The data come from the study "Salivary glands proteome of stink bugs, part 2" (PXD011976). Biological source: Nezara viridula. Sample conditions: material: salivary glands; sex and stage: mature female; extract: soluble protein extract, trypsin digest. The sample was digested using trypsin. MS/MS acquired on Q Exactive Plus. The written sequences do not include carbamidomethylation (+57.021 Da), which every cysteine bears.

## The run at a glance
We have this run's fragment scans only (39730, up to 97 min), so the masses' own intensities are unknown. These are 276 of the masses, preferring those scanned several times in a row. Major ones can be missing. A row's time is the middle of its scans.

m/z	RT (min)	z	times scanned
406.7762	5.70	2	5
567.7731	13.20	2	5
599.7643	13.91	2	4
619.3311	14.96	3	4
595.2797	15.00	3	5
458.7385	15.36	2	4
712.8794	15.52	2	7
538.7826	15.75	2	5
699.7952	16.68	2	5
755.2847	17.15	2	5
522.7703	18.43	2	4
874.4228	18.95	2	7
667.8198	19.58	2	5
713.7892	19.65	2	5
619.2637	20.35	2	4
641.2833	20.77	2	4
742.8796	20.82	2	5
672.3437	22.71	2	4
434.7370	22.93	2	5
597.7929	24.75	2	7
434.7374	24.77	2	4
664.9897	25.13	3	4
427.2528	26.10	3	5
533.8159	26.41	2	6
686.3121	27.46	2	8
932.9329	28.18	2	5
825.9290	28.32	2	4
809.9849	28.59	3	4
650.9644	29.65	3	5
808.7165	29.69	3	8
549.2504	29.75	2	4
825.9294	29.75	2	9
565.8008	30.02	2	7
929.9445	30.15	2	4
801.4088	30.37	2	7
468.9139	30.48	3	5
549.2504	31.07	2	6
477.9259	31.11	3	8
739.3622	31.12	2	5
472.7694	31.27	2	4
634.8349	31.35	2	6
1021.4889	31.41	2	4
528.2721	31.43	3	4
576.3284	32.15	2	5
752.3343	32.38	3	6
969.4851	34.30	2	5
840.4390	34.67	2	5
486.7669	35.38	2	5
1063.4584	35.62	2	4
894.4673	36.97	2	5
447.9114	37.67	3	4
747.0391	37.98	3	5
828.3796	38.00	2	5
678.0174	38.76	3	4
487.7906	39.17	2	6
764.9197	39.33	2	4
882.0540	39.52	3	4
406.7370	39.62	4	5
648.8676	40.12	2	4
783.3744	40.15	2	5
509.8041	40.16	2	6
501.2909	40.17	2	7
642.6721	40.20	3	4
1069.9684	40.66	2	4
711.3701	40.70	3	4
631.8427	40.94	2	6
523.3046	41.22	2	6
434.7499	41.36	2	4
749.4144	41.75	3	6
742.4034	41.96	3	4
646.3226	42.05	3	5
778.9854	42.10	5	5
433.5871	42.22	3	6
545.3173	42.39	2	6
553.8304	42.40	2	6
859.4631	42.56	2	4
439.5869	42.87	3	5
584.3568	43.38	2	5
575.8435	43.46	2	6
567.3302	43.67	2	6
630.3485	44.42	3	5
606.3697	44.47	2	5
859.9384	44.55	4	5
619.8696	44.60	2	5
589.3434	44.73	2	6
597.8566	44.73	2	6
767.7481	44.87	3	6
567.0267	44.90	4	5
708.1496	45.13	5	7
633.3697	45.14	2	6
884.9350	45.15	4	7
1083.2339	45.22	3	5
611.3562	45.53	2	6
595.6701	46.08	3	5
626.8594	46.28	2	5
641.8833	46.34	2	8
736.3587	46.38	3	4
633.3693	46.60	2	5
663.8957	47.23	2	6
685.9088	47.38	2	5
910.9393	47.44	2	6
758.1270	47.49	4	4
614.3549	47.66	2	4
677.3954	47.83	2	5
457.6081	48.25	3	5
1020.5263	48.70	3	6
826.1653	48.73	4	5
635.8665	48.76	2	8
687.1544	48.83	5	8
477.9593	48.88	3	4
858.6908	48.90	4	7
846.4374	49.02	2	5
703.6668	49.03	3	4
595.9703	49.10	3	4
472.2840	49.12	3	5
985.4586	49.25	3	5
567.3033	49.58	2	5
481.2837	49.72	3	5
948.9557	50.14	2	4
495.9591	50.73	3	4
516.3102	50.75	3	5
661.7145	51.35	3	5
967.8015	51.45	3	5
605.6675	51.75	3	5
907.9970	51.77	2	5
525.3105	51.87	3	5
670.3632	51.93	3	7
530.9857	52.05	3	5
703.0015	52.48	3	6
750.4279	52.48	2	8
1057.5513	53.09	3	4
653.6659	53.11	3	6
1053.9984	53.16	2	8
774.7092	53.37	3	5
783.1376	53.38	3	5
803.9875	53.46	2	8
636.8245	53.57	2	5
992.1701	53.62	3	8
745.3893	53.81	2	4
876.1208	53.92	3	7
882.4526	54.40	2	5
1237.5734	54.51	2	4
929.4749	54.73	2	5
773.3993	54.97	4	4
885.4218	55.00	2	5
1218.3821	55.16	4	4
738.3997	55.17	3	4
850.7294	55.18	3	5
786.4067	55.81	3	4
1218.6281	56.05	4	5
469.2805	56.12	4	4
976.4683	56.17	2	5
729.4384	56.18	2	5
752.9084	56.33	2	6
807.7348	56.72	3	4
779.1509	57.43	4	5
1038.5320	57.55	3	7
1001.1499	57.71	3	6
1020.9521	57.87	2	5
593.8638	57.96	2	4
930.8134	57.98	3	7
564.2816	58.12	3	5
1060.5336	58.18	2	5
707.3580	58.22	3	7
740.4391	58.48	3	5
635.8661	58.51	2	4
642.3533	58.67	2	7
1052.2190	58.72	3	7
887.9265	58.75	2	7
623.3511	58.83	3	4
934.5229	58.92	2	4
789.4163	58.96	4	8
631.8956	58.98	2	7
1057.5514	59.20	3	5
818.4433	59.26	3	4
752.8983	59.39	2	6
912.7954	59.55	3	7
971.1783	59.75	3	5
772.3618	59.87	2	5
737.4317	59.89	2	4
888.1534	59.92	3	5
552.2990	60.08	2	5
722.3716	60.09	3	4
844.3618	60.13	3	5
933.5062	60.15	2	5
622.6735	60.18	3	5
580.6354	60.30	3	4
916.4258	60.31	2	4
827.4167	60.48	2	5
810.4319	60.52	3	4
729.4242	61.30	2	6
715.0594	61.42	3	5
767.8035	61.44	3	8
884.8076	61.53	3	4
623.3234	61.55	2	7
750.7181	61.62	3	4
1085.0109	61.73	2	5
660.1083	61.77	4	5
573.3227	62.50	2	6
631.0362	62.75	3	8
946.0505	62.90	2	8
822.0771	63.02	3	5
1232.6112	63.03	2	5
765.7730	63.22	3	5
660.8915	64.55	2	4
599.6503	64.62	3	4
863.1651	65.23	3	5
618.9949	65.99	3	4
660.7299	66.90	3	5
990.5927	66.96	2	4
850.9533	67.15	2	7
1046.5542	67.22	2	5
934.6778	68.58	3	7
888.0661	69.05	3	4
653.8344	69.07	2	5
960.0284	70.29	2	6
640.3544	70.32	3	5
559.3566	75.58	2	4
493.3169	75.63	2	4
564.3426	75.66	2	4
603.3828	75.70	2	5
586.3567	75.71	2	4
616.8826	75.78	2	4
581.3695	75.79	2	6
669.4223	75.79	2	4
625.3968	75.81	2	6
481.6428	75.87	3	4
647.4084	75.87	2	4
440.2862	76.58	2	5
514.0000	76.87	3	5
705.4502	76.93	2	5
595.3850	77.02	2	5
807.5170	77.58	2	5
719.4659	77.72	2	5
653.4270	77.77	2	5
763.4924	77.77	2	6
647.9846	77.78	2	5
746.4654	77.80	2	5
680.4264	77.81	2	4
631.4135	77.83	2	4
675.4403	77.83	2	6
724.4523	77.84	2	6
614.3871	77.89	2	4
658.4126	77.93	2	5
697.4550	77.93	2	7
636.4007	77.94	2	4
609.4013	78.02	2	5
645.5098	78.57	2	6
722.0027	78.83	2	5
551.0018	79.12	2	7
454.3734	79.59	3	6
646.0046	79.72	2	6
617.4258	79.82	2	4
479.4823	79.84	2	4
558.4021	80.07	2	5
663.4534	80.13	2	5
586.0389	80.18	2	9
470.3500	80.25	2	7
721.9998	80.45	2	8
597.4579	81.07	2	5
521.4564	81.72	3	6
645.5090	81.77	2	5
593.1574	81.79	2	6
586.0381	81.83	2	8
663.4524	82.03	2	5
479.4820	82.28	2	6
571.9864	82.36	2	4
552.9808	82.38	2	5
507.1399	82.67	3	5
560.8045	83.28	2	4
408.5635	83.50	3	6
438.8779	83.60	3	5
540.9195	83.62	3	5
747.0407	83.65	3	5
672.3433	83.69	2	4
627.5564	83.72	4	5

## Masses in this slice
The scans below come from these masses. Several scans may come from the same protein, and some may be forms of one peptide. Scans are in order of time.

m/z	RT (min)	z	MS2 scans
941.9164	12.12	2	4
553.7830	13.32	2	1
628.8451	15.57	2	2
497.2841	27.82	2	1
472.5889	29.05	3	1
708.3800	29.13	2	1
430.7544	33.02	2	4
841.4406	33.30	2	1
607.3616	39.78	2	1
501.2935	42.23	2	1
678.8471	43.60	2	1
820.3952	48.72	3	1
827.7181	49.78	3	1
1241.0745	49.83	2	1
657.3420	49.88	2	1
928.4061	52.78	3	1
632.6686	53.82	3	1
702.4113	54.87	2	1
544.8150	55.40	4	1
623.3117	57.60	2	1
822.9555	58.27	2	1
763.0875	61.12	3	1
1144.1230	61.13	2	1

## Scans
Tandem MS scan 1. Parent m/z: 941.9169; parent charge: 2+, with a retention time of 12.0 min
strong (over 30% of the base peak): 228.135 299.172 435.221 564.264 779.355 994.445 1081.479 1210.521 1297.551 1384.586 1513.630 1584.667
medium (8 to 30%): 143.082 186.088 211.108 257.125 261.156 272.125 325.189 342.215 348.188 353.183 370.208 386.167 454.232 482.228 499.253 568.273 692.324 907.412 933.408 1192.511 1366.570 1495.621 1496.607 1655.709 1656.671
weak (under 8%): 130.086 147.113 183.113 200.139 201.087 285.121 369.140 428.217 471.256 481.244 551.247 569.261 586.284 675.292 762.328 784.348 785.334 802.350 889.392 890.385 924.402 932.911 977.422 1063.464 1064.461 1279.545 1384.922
Labelled peaks: none made
Best candidate: none found

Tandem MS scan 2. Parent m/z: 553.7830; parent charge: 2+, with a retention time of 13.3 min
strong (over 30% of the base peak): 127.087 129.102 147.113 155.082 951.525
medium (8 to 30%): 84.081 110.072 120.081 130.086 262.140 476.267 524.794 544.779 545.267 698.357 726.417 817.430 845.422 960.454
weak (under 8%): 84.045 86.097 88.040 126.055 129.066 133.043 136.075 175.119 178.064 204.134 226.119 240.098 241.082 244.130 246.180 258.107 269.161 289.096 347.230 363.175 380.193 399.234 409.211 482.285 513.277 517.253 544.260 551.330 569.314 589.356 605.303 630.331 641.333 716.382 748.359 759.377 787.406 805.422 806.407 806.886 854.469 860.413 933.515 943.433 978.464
Labelled peaks:
mz,ion
147.113,y1+ +K
262.140,y2+ +D
409.211,y3+ +F
399.234,b3+ +RLE
513.277,b4+ +N
641.333,b5+ +Q
698.357,b6+ +G
845.422,b7+ +F
960.454,b8+ +D
129.102,y1-H2O+
130.086,y1-NH3+
244.130,y2-H2O+
943.433,b8-NH3+
817.430,a7+
544.779,prec-H2O++
545.267,prec-NH3++
84.045,Imm-E-H2O
84.081,Imm-K-NH3
86.097,Imm-L/I
88.040,Imm-D
120.081,Imm-F
Best candidate: RLENQGFDK (confidence 99%)
Protein: Barrier-to-autointegration factor-like protein (NEZAVI_LOCUS15322, A0A9P0HTS1)
Probable co-eluting peptide: GPPQHIETVK (2+, m/z 553.30): b2+ 155.082, y2+ 246.180, y3+ 347.230, b4+ 380.193, y4+ 476.267, b5+ 517.253, y5+ 589.356, b6+ 630.331, y6+ 726.417, b7+ 759.377, y7+ 854.469, y8+ 951.525

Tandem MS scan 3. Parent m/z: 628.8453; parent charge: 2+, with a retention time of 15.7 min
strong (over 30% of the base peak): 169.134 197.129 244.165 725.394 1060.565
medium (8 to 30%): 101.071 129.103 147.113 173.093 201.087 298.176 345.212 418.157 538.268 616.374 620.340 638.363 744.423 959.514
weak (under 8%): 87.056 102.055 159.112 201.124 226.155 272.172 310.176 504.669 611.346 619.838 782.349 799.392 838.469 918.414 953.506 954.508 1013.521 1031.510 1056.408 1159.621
Labelled peaks: none made
Best candidate: no reliable match

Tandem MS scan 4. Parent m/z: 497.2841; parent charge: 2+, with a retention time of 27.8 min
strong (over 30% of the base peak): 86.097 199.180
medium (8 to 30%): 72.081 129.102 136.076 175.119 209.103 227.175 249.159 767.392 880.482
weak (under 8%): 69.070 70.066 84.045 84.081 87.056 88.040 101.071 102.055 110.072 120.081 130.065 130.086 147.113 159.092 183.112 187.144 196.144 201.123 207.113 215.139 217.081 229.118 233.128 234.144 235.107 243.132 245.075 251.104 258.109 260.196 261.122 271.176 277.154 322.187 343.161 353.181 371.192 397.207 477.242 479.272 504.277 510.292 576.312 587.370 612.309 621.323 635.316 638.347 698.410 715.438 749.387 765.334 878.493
Labelled peaks:
mz,ion
147.113,y1+ +K
234.144,y2+ +S
397.207,y3+ +Y
510.292,y4+ +L
638.347,y5+ +Q
767.392,y6+ +E
880.482,y7+ +L
227.175,b2+ +LL
129.102,y1-H2O+
130.086,y1-NH3+
621.323,y5-NH3+
749.387,y6-H2O+
199.180,a2+
215.139,LE-CO internal
243.132,LE internal
249.159,LY-CO internal
251.104,YS internal
258.109,EQ internal
277.154,LY internal
353.181,LEQ-H2O internal
371.192,LEQ internal
84.045,Imm-E-H2O
84.081,Imm-K-NH3
86.097,Imm-L/I
101.071,Imm-Q
102.055,Imm-E
136.076,Imm-Y
Best candidate: LLEQLYSK (confidence 99%)
Protein: Lipase domain-containing protein (NEZAVI_LOCUS12807, A0A9P0HLW6)

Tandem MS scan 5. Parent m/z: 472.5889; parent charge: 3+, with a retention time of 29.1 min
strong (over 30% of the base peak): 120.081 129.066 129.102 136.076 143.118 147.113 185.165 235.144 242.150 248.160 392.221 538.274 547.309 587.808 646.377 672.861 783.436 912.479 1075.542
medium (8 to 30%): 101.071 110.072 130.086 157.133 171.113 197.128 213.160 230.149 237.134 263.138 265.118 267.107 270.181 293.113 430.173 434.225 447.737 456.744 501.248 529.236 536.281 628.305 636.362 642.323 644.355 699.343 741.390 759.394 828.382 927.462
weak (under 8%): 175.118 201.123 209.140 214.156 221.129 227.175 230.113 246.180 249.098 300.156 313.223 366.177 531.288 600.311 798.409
Labelled peaks:
mz,ion
147.113,y1+ +K
248.160,y2+ +T
434.225,y4+ +GE
547.309,y5+ +L
646.377,y6+ +V
783.436,y7+ +H
392.221,y7++
912.479,y8+ +E
456.744,y8++
1075.542,y9+ +Y
538.274,y9++
587.808,y10++ +V
644.355,y11++ +L
672.861,y12++ +G
129.066,b2+ +AG
242.150,b3+ +L
129.102,y1-H2O+
130.086,y1-NH3+
230.149,y2-H2O+
447.737,y8-H2O++
101.071,a2+
214.156,a3+
143.118,GL-CO internal
171.113,GL internal
185.165,LV-CO internal
209.140,HV-CO internal
213.160,LV internal
235.144,VY-CO internal
237.134,HV internal
249.098,EH-H2O internal
263.138,VY internal
265.118,YE-CO internal
267.107,EH internal
270.181,GLV internal
293.113,YE internal
300.156,LGE internal
366.177,EHV internal
430.173,YEH internal
110.072,Imm-H
136.076,Imm-Y
Best candidate: AGLVYEHVLGETK (confidence 99%)
Protein: T-complex protein 1 subunit zeta (NEZAVI_LOCUS1937, A0A9P0E316)

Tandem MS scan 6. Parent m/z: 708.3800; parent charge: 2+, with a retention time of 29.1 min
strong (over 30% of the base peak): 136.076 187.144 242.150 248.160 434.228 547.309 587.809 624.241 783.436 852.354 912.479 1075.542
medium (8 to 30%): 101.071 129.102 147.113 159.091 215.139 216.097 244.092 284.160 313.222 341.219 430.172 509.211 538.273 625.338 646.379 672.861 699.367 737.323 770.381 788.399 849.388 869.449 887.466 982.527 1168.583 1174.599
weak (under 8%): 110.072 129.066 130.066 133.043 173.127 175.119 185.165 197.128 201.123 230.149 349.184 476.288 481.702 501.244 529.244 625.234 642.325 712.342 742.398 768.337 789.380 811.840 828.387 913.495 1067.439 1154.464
The same neutral mass as scan 5, in a different charge state and at about the same time. Recurring here: scan 5's y5+, y6+, y7+, y8+, y9+, y9++, y10++ and y12++.
Labelled peaks:
mz,ion
147.113,y1+ +K
248.160,y2+ +T
434.228,y4+ +GE
547.309,y5+ +L
646.379,y6+ +V
783.436,y7+ +H
912.479,y8+ +E
1075.542,y9+ +Y
538.273,y9++
1174.599,y10+ +V
587.809,y10++
672.861,y12++ +GL
129.066,b2+ +AG
242.150,b3+ +L
341.219,b4+ +V
770.381,b7+ +YEH
869.449,b8+ +V
982.527,b9+ +L
129.102,y1-H2O+
230.149,y2-H2O+
101.071,a2+
313.222,a4+
430.172,YEH internal
529.244,VYEH internal
110.072,Imm-H
136.076,Imm-Y
Best candidate: AGLVYEHVLGETK (confidence 99%)
Protein: T-complex protein 1 subunit zeta (NEZAVI_LOCUS1937, A0A9P0E316)

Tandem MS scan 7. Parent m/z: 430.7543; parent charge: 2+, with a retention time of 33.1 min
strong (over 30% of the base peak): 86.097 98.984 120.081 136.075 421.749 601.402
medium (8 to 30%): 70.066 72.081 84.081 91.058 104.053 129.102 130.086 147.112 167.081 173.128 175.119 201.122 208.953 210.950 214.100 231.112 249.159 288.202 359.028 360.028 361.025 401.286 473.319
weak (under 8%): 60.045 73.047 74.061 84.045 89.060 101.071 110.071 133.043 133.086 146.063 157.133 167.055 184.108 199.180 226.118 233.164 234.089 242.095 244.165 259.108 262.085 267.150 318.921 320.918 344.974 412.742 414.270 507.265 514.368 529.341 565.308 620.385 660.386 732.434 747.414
Labelled peaks:
mz,ion
175.119,y1+ +R
288.202,y2+ +L
401.286,y3+ +L
514.368,y4+ +L
601.402,y5+ +S
732.434,y6+ +M
242.095,b2-H2O+
101.071,a1+
421.749,prec-H2O++
60.045,Imm-S
84.045,Imm-Q-NH3
86.097,Imm-L/I
104.053,Imm-M
Best candidate: QMSLLLR (confidence 90%); LSMLQLR (confidence 5%)
Different peptides fit this precursor.
Protein: ATP synthase subunit alpha (NEZAVI_LOCUS3566, A0A9P0H3J9)

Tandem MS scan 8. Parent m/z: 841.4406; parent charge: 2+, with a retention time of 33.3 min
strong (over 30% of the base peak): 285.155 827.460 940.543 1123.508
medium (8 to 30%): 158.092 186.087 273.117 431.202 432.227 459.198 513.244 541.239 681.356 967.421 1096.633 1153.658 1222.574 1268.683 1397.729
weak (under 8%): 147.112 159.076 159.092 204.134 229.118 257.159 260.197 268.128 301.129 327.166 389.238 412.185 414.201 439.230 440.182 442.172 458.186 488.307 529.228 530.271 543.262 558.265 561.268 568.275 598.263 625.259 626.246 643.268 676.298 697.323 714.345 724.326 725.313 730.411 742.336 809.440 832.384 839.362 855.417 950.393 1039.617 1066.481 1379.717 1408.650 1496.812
Labelled peaks:
mz,ion
147.112,y1+ +K
260.197,y2+ +L
389.238,y3+ +E
488.307,y4+ +V
730.411,y8+
827.460,y9+ +P
940.543,y10+ +L
1039.617,y11+ +V
1096.633,y12+ +G
1153.658,y13+ +G
1268.683,y14+ +D
1397.729,y15+ +E
186.087,b2+ +NA
285.155,b3+ +V
414.201,b4+ +E
529.228,b5+ +D
643.268,b7+ +GG
742.336,b8+ +V
855.417,b9+ +L
1379.717,y15-H2O+
268.128,b3-NH3+
625.259,b7-H2O+
626.246,b7-NH3+
724.326,b8-H2O+
725.313,b8-NH3+
158.092,a2+
257.159,a3+
714.345,a8+
229.118,VE internal
439.230,PGGGAV internal
Best candidate: NAVEDGGVLPGGGAVELK (confidence 99%)
Protein: T-complex protein 1 subunit zeta (NEZAVI_LOCUS1937, A0A9P0E316)

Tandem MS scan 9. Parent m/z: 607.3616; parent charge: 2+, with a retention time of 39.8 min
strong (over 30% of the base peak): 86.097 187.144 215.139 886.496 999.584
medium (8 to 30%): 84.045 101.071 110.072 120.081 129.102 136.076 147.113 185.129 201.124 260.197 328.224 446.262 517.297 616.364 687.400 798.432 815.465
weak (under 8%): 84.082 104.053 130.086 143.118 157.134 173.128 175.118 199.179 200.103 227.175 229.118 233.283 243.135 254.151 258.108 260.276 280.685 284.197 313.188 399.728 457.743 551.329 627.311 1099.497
Labelled peaks:
mz,ion
147.113,y1+ +K
260.197,y2+ +L
446.262,y4+ +GE
517.297,y5+ +A
616.364,y6+ +V
687.400,y7+ +A
815.465,y8+ +Q
886.496,y9+ +A
999.584,y10+ +L
215.139,b2+ +TL
328.224,b3+ +L
129.102,y1-H2O+
130.086,y1-NH3+
798.432,y8-NH3+
399.728,y8-NH3++
187.144,a2+
157.134,LA-CO internal
185.129,LA internal
199.179,LL-CO internal
200.103,AQ internal
227.175,LL internal
243.135,EL internal
258.108,AGE internal
313.188,LAQ internal
84.045,Imm-E-H2O
84.082,Imm-K-NH3
86.097,Imm-L/I
101.071,Imm-Q
Best candidate: TLLAQAVAGELK (confidence 99%)
Protein: AAA+ ATPase domain-containing protein (NEZAVI_LOCUS626, A0A9P0GZG4)

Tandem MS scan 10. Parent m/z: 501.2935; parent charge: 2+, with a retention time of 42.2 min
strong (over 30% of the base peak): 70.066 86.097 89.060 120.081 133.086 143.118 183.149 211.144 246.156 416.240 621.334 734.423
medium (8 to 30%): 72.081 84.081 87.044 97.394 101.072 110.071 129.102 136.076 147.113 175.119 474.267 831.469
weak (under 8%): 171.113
Labelled peaks:
mz,ion
175.119,y1+ +R
246.156,y2+ +A
474.267,y4+ +ID
621.334,y5+ +F
734.423,y6+ +L
831.469,y7+ +P
416.240,y7++
171.113,b2+ +GI
143.118,a2+
183.149,IP-CO internal
211.144,IP internal
70.066,Imm-P
86.097,Imm-L/I
120.081,Imm-F
Best candidate: GIPLFIDAR (confidence 99%)
Protein: Transmembrane protein 70 homolog, mitochondrial (NEZAVI_LOCUS5237, A0A9P0EE63)

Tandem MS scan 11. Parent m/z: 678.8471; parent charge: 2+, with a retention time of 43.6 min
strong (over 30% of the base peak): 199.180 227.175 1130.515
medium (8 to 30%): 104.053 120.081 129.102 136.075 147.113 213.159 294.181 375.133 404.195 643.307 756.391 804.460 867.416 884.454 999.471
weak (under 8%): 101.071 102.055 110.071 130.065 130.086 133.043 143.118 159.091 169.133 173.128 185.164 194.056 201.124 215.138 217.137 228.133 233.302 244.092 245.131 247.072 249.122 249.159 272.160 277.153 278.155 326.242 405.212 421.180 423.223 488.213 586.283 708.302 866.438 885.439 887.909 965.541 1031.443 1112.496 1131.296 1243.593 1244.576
Labelled peaks:
mz,ion
147.113,y1+ +K
294.181,y2+ +F
423.223,y3+ +E
586.283,y4+ +Y
643.307,y5+ +G
756.391,y6+ +L
884.454,y7+ +Q
999.471,y8+ +D
1130.515,y9+ +M
1243.593,y10+ +I
227.175,b2+ +LI
129.102,y1-H2O+
130.086,y1-NH3+
277.153,y2-NH3+
405.212,y3-H2O+
866.438,y7-H2O+
867.416,y7-NH3+
1112.496,y9-H2O+
199.180,a2+
217.137,IM-CO internal
244.092,DQ internal
245.131,IM internal
247.072,MD internal
375.133,MDQ internal
488.213,IMDQ internal
101.071,Imm-Q
102.055,Imm-E
104.053,Imm-M
120.081,Imm-F
136.075,Imm-Y
Best candidate: LIMDQLGYEFK (confidence 99%)
Protein: DRBM domain-containing protein (NEZAVI_LOCUS1770, A0A9P0GWM8)

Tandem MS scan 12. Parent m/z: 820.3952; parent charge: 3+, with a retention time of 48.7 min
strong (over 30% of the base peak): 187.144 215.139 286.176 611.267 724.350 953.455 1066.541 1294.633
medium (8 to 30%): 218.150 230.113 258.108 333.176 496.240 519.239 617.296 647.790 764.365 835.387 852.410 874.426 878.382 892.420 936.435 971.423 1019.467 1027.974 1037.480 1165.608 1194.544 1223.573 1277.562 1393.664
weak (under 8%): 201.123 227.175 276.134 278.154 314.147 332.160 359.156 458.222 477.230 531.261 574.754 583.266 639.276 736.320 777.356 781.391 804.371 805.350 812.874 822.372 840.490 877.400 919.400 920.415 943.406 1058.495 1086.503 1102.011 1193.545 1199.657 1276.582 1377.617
Labelled peaks:
mz,ion
218.150,y2+ +AK
333.176,y3+ +D
496.240,y4+ +Y
611.267,y5+ +D
724.350,y6+ +L
852.410,y7+ +Q
953.455,y8+ +T
477.230,y8++
1066.541,y9+ +I
1165.608,y10+ +V
215.139,b2+ +TL
286.176,b3+ +A
531.261,b5+ +MN
1037.480,b10+
201.123,y2-NH3+
835.387,y7-NH3+
804.371,b8-H2O+
805.350,b8-NH3+
919.400,b9-NH3+
1019.467,b10-H2O+
187.144,a2+
230.113,TQ internal
258.108,QE internal
359.156,TQE internal
458.222,TQEV internal
Best candidate: TLAMNSGFNTQEVITQLDYDAK (confidence 99%)
Protein: T-complex protein 1 subunit zeta (NEZAVI_LOCUS1937, A0A9P0E316)

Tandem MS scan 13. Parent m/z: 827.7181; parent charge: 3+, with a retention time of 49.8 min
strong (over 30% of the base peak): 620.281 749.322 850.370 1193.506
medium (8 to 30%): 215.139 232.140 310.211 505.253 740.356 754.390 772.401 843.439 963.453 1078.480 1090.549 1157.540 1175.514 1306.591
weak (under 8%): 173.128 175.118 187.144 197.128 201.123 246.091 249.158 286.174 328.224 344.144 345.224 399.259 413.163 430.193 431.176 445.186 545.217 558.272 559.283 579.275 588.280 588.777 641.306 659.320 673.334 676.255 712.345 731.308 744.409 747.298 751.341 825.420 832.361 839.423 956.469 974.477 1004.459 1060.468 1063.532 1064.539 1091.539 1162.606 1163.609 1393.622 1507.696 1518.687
Labelled peaks:
mz,ion
175.118,y1+ +R
232.140,y2+ +G
345.224,y3+ +L
505.253,y4+ +C
620.281,y5+ +D
749.322,y6+ +E
850.370,y7+ +T
963.453,y8+ +L
1078.480,y9+ +D
1193.506,y10+ +D
1306.591,y11+ +L
1393.622,y12+ +S
215.139,b2+ +LT
328.224,b3+ +L
399.259,b4+ +A
673.334,b7+ +CGG
772.401,b8+ +V
843.439,b9+ +A
974.477,b10+ +M
1518.687,b15+
731.308,y6-H2O+
832.361,y7-H2O+
1060.468,y9-H2O+
197.128,b2-H2O+
310.211,b3-H2O+
754.390,b8-H2O+
825.420,b9-H2O+
956.469,b10-H2O+
1157.540,b12-H2O+
187.144,a2+
744.409,a8+
173.128,SL-CO internal
201.123,SL internal
246.091,MN internal
286.174,TLA internal
344.144,LDD internal
430.193,NSLD internal
431.176,SLDD internal
Best candidate: LTLACGGVAMNSLDDLTEDCLGR (confidence 99%)
Protein: T-complex protein 1 subunit zeta (NEZAVI_LOCUS1937, A0A9P0E316)

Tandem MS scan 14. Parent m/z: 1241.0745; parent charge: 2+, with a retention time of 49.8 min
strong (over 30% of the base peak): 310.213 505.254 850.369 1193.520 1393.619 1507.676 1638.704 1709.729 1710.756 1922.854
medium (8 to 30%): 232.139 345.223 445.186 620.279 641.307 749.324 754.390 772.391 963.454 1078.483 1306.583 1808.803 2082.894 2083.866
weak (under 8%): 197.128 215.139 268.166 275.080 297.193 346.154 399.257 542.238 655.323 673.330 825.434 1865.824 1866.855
Same neutral mass as scan 13, at another charge and at about the same time. The peaks in common include that scan's y5+, y6+, y7+, y8+, y9+, y10+, y11+ and y12+.
Labelled peaks:
mz,ion
232.139,y2+ +GR
345.223,y3+ +L
505.254,y4+ +C
620.279,y5+ +D
749.324,y6+ +E
850.369,y7+ +T
963.454,y8+ +L
1078.483,y9+ +D
1193.520,y10+ +D
1306.583,y11+ +L
1393.619,y12+ +S
1507.676,y13+ +N
1638.704,y14+ +M
1709.729,y15+ +A
1808.803,y16+ +V
1865.824,y17+ +G
1922.854,y18+ +G
2082.894,y19+ +C
215.139,b2+ +LT
399.257,b4+ +LA
673.330,b7+ +CGG
772.391,b8+ +V
197.128,b2-H2O+
310.213,b3-H2O+
655.323,b7-H2O+
754.390,b8-H2O+
825.434,b9-H2O+
275.080,CGG internal
Best candidate: LTLACGGVAMNSLDDLTEDCLGR (confidence 99%)
Protein: T-complex protein 1 subunit zeta (NEZAVI_LOCUS1937, A0A9P0E316)

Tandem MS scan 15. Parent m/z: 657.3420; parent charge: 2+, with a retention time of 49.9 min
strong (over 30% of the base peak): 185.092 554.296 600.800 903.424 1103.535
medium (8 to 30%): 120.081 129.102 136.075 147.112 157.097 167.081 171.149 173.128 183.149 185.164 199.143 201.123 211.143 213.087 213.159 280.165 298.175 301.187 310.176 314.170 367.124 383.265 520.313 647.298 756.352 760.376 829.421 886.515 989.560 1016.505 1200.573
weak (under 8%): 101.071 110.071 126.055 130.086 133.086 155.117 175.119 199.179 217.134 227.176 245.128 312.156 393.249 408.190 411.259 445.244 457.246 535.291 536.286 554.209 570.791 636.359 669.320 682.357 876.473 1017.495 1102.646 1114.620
Labelled peaks:
mz,ion
147.112,y1+ +K
310.176,y2+ +Y
457.246,y3+ +F
554.296,y4+ +P
669.320,y5+ +D
756.352,y6+ +S
903.424,y7+ +F
1016.505,y8+ +I
1103.535,y9+ +S
600.800,y10++ +P
211.143,b2+ +IP
298.175,b3+ +S
411.259,b4+ +I
760.376,b7+ +FSD
129.102,y1-H2O+
130.086,y1-NH3+
536.286,y4-H2O+
280.165,b3-H2O+
393.249,b4-H2O+
183.149,a2+
383.265,a4+
157.097,PS-CO internal
167.081,PS-H2O internal
173.128,SI-CO internal
185.092,PS internal
201.123,SI internal
213.087,DP internal
217.134,PF-CO internal
245.128,PF internal
408.190,PFY internal
445.244,PSIF internal
647.298,PSIFSD internal
120.081,Imm-F
136.075,Imm-Y
Best candidate: IPSIFSDPFYK (confidence 99%)
Protein: Choline/carnitine acyltransferase domain-containing protein (NEZAVI_LOCUS4525, A0A9P0E7Y8)

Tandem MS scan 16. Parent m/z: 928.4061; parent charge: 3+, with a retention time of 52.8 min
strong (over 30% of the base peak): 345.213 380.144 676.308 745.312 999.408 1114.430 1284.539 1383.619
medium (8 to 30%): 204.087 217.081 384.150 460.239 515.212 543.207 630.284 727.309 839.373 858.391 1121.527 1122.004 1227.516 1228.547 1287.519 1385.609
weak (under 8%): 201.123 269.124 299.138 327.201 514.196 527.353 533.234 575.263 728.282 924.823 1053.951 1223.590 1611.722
Labelled peaks: none made
Best candidate: no peptide assigned

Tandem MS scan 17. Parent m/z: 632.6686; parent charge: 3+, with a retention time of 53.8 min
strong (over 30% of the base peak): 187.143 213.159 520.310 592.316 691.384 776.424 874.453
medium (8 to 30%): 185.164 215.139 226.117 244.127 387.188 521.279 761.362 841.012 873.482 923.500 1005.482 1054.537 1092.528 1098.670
Labelled peaks:
mz,ion
761.362,y6+
874.453,y7+ +L
1005.482,y8+ +M
521.279,b5+
592.316,b6+ +A
691.384,b7+ +V
387.188,y3-H2O+
873.482,b9-H2O+
185.164,VL-CO internal
213.159,VL internal
Best candidate: HLAAQAVLSMLQEVEEK (confidence 90%)
Protein: a variant or close relative of DRBM domain-containing protein (NEZAVI_LOCUS1770, A0A9P0GWM8)

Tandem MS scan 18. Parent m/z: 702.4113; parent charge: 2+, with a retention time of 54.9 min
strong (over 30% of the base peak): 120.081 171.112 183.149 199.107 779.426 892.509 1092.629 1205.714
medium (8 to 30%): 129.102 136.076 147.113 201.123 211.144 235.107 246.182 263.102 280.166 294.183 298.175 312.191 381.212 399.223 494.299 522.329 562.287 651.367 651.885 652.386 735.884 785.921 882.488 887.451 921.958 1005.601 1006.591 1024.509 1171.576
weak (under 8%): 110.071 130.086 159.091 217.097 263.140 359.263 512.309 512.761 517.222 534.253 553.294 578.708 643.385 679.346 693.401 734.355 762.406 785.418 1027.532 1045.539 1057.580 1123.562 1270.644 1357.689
Labelled peaks:
mz,ion
147.113,y1+ +K
246.182,y2+ +V
359.263,y3+ +L
522.329,y4+ +Y
651.367,y5+ +E
779.426,y6+ +Q
892.509,y7+ +L
1005.601,y8+ +L
1092.629,y9+ +S
1205.714,y10+ +I
651.885,y11++ +P
199.107,b2+ +TP
312.191,b3+ +I
399.223,b4+ +S
512.309,b5+ +L
882.488,b8+ +LQE
1045.539,b9+ +Y
129.102,y1-H2O+
130.086,y1-NH3+
762.406,y6-NH3+
294.183,b3-H2O+
381.212,b4-H2O+
494.299,b5-H2O+
1027.532,b9-H2O+
171.112,a2+
693.401,prec-H2O++
183.149,PI-CO internal
201.123,IS internal
211.144,PI internal
280.166,PIS-H2O internal
298.175,PIS internal
534.253,LQEY internal
136.076,Imm-Y
652.386,y11++ isotope
Best candidate: TPISLLQEYLVK (confidence 99%)
Protein: DRBM domain-containing protein (NEZAVI_LOCUS1770, A0A9P0GWM8)
Probable co-eluting peptide: FDGSEVLSVFHEDLNQLR (3+, m/z 702.35): b2+ 263.102, y5+ 643.385, y7+ 887.451, y8+ 1024.509, y9+ 1171.576, y10+ 1270.644, y11+ 1357.689

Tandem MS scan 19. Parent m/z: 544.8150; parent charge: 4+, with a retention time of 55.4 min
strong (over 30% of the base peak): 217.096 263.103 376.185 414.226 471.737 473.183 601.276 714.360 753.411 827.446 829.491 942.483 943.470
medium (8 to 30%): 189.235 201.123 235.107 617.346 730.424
Labelled peaks:
mz,ion
617.346,y5+
730.424,y6+ +L
829.491,y7+ +V
753.411,b7+
201.123,a2+
Best candidate: DIDKAPLVDGPLIVLIHGYK (confidence 60%); something unlisted (confidence 40%)
Protein: Lipase domain-containing protein (NEZAVI_LOCUS12807, A0A9P0HLW6), if the peptide is right

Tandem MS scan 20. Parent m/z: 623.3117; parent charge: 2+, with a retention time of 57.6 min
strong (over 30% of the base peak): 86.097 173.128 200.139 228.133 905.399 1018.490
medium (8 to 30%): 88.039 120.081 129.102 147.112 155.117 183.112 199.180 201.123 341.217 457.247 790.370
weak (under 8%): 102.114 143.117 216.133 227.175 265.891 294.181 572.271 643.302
Labelled peaks:
mz,ion
147.112,y1+ +K
294.181,y2+ +F
457.247,y3+ +Y
572.271,y4+ +D
643.302,y5+ +A
790.370,y6+ +F
905.399,y7+ +D
1018.490,y8+ +L
228.133,b2+ +NL
341.217,b3+ +L
129.102,y1-H2O+
200.139,a2+
199.180,LL-CO internal
227.175,LL internal
86.097,Imm-L/I
88.039,Imm-D
120.081,Imm-F
Best candidate: NLLDFADYFK (confidence 99%)
Protein: DRBM domain-containing protein (NEZAVI_LOCUS1770, A0A9P0GWM8)

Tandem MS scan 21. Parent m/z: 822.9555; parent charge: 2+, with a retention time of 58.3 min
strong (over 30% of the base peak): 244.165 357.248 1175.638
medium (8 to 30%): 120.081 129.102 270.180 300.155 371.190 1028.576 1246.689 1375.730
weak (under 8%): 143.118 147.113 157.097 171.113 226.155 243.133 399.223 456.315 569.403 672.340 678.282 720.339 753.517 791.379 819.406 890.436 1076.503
Labelled peaks:
mz,ion
147.113,y1+ +K
244.165,y2+ +P
357.248,y3+ +I
456.315,y4+ +V
569.403,y5+ +L
753.517,y7+ +AL
1028.576,y9+ +CD
1175.638,y10+ +F
1246.689,y11+ +A
1375.730,y12+ +E
157.097,b2+ +VG
270.180,b3+ +I
399.223,b4+ +E
1076.503,b10+
226.155,y2-H2O+
129.102,a2+
143.118,GI-CO internal
171.113,GI internal
243.133,IE internal
300.155,GIE internal
371.190,GIEA internal
120.081,Imm-F
Best candidate: VGIEAFCDALLVIPK (confidence 99%)
Protein: T-complex protein 1 subunit zeta (NEZAVI_LOCUS1937, A0A9P0E316)

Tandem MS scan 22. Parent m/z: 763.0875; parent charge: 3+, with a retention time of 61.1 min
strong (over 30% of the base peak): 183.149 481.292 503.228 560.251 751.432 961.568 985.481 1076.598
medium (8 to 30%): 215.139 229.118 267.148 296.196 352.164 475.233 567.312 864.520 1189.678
Labelled peaks:
mz,ion
567.312,y5+
751.432,y7+ +AI
864.520,y8+ +I
961.568,y9+ +P
481.292,y9++
1076.598,y10+ +D
1189.678,y11+ +L
215.139,b2+ +LT
985.481,b9+
296.196,b3-H2O+
229.118,LD internal
Best candidate: LTVLDEEGQILDPIAIYSGLK (confidence 90%)
Protein: Choline/carnitine acyltransferase domain-containing protein (NEZAVI_LOCUS4525, A0A9P0E7Y8)

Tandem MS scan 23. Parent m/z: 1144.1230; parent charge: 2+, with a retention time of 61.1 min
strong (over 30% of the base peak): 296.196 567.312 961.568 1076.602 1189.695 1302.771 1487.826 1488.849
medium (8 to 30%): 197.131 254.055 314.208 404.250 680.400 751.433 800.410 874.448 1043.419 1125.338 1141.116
Same neutral mass as scan 22, at another charge and at about the same time. Shared peaks include that scan's y5+, y7+, y9+, y10+ and y11+.
Labelled peaks:
mz,ion
404.250,y4+
567.312,y5+ +Y
680.400,y6+ +I
751.433,y7+ +A
961.568,y9+ +PI
1076.602,y10+ +D
1189.695,y11+ +L
1302.771,y12+ +I
1487.826,y14+ +GQ
314.208,b3+ +LTV
800.410,b7+
197.131,b2-H2O+
296.196,b3-H2O+
Best candidate: LTVLDEEGQILDPIAIYSGLK (confidence 99%)
Protein: Choline/carnitine acyltransferase domain-containing protein (NEZAVI_LOCUS4525, A0A9P0E7Y8)

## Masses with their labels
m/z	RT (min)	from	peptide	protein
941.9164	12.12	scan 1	no label	-
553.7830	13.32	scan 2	RLENQGFDK	Barrier-to-autointegration factor-like protein (A0A9P0HTS1)
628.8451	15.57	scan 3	no label	-
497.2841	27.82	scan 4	LLEQLYSK	Lipase domain-containing protein (A0A9P0HLW6)
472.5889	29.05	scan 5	AGLVYEHVLGETK	T-complex protein 1 subunit zeta (A0A9P0E316)
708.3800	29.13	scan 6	AGLVYEHVLGETK	T-complex protein 1 subunit zeta (A0A9P0E316)
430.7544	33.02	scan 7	QMSLLLR	ATP synthase subunit alpha (A0A9P0H3J9)
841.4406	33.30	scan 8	NAVEDGGVLPGGGAVELK	T-complex protein 1 subunit zeta (A0A9P0E316)
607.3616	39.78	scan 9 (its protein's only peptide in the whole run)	TLLAQAVAGELK	AAA+ ATPase domain-containing protein (A0A9P0GZG4) (rests on one peptide)
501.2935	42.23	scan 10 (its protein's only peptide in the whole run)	GIPLFIDAR	Transmembrane protein 70 homolog, mitochondrial (A0A9P0EE63) (rests on one peptide)
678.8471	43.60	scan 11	LIMDQLGYEFK	DRBM domain-containing protein (A0A9P0GWM8)
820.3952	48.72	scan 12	TLAMNSGFNTQEVITQLDYDAK	T-complex protein 1 subunit zeta (A0A9P0E316)
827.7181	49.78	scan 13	LTLACGGVAMNSLDDLTEDCLGR	T-complex protein 1 subunit zeta (A0A9P0E316)
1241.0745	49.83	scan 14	LTLACGGVAMNSLDDLTEDCLGR	T-complex protein 1 subunit zeta (A0A9P0E316)
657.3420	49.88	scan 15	IPSIFSDPFYK	Choline/carnitine acyltransferase domain-containing protein (A0A9P0E7Y8)
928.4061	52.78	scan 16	no label	-
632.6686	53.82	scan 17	HLAAQAVLSMLQEVEEK	a variant or close relative of DRBM domain-containing protein (A0A9P0GWM8)
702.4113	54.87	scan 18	TPISLLQEYLVK	DRBM domain-containing protein (A0A9P0GWM8)
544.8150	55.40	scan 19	DIDKAPLVDGPLIVLIHGYK (uncertain)	Lipase domain-containing protein (A0A9P0HLW6), if the peptide is right
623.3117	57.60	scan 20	NLLDFADYFK	DRBM domain-containing protein (A0A9P0GWM8)
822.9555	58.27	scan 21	VGIEAFCDALLVIPK	T-complex protein 1 subunit zeta (A0A9P0E316)
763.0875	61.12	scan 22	LTVLDEEGQILDPIAIYSGLK	Choline/carnitine acyltransferase domain-containing protein (A0A9P0E7Y8)
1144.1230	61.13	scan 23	LTVLDEEGQILDPIAIYSGLK	Choline/carnitine acyltransferase domain-containing protein (A0A9P0E7Y8)

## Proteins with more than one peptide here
- Scans 5, 6, 8, 12, 13, 14 and 21: 5 peptides of T-complex protein 1 subunit zeta (NEZAVI_LOCUS1937, A0A9P0E316). These scans cover residues 325-360, 401-418 and 436-472 of its 531 residues.
- Scans 11, 17, 18 and 20: 4 peptides of DRBM domain-containing protein (NEZAVI_LOCUS1770, A0A9P0GWM8) or of its close relatives.
- Scans 15, 22 and 23: 2 peptides of Choline/carnitine acyltransferase domain-containing protein (NEZAVI_LOCUS4525, A0A9P0E7Y8). These scans cover residues 253-273 and 568-578 of its 654 residues.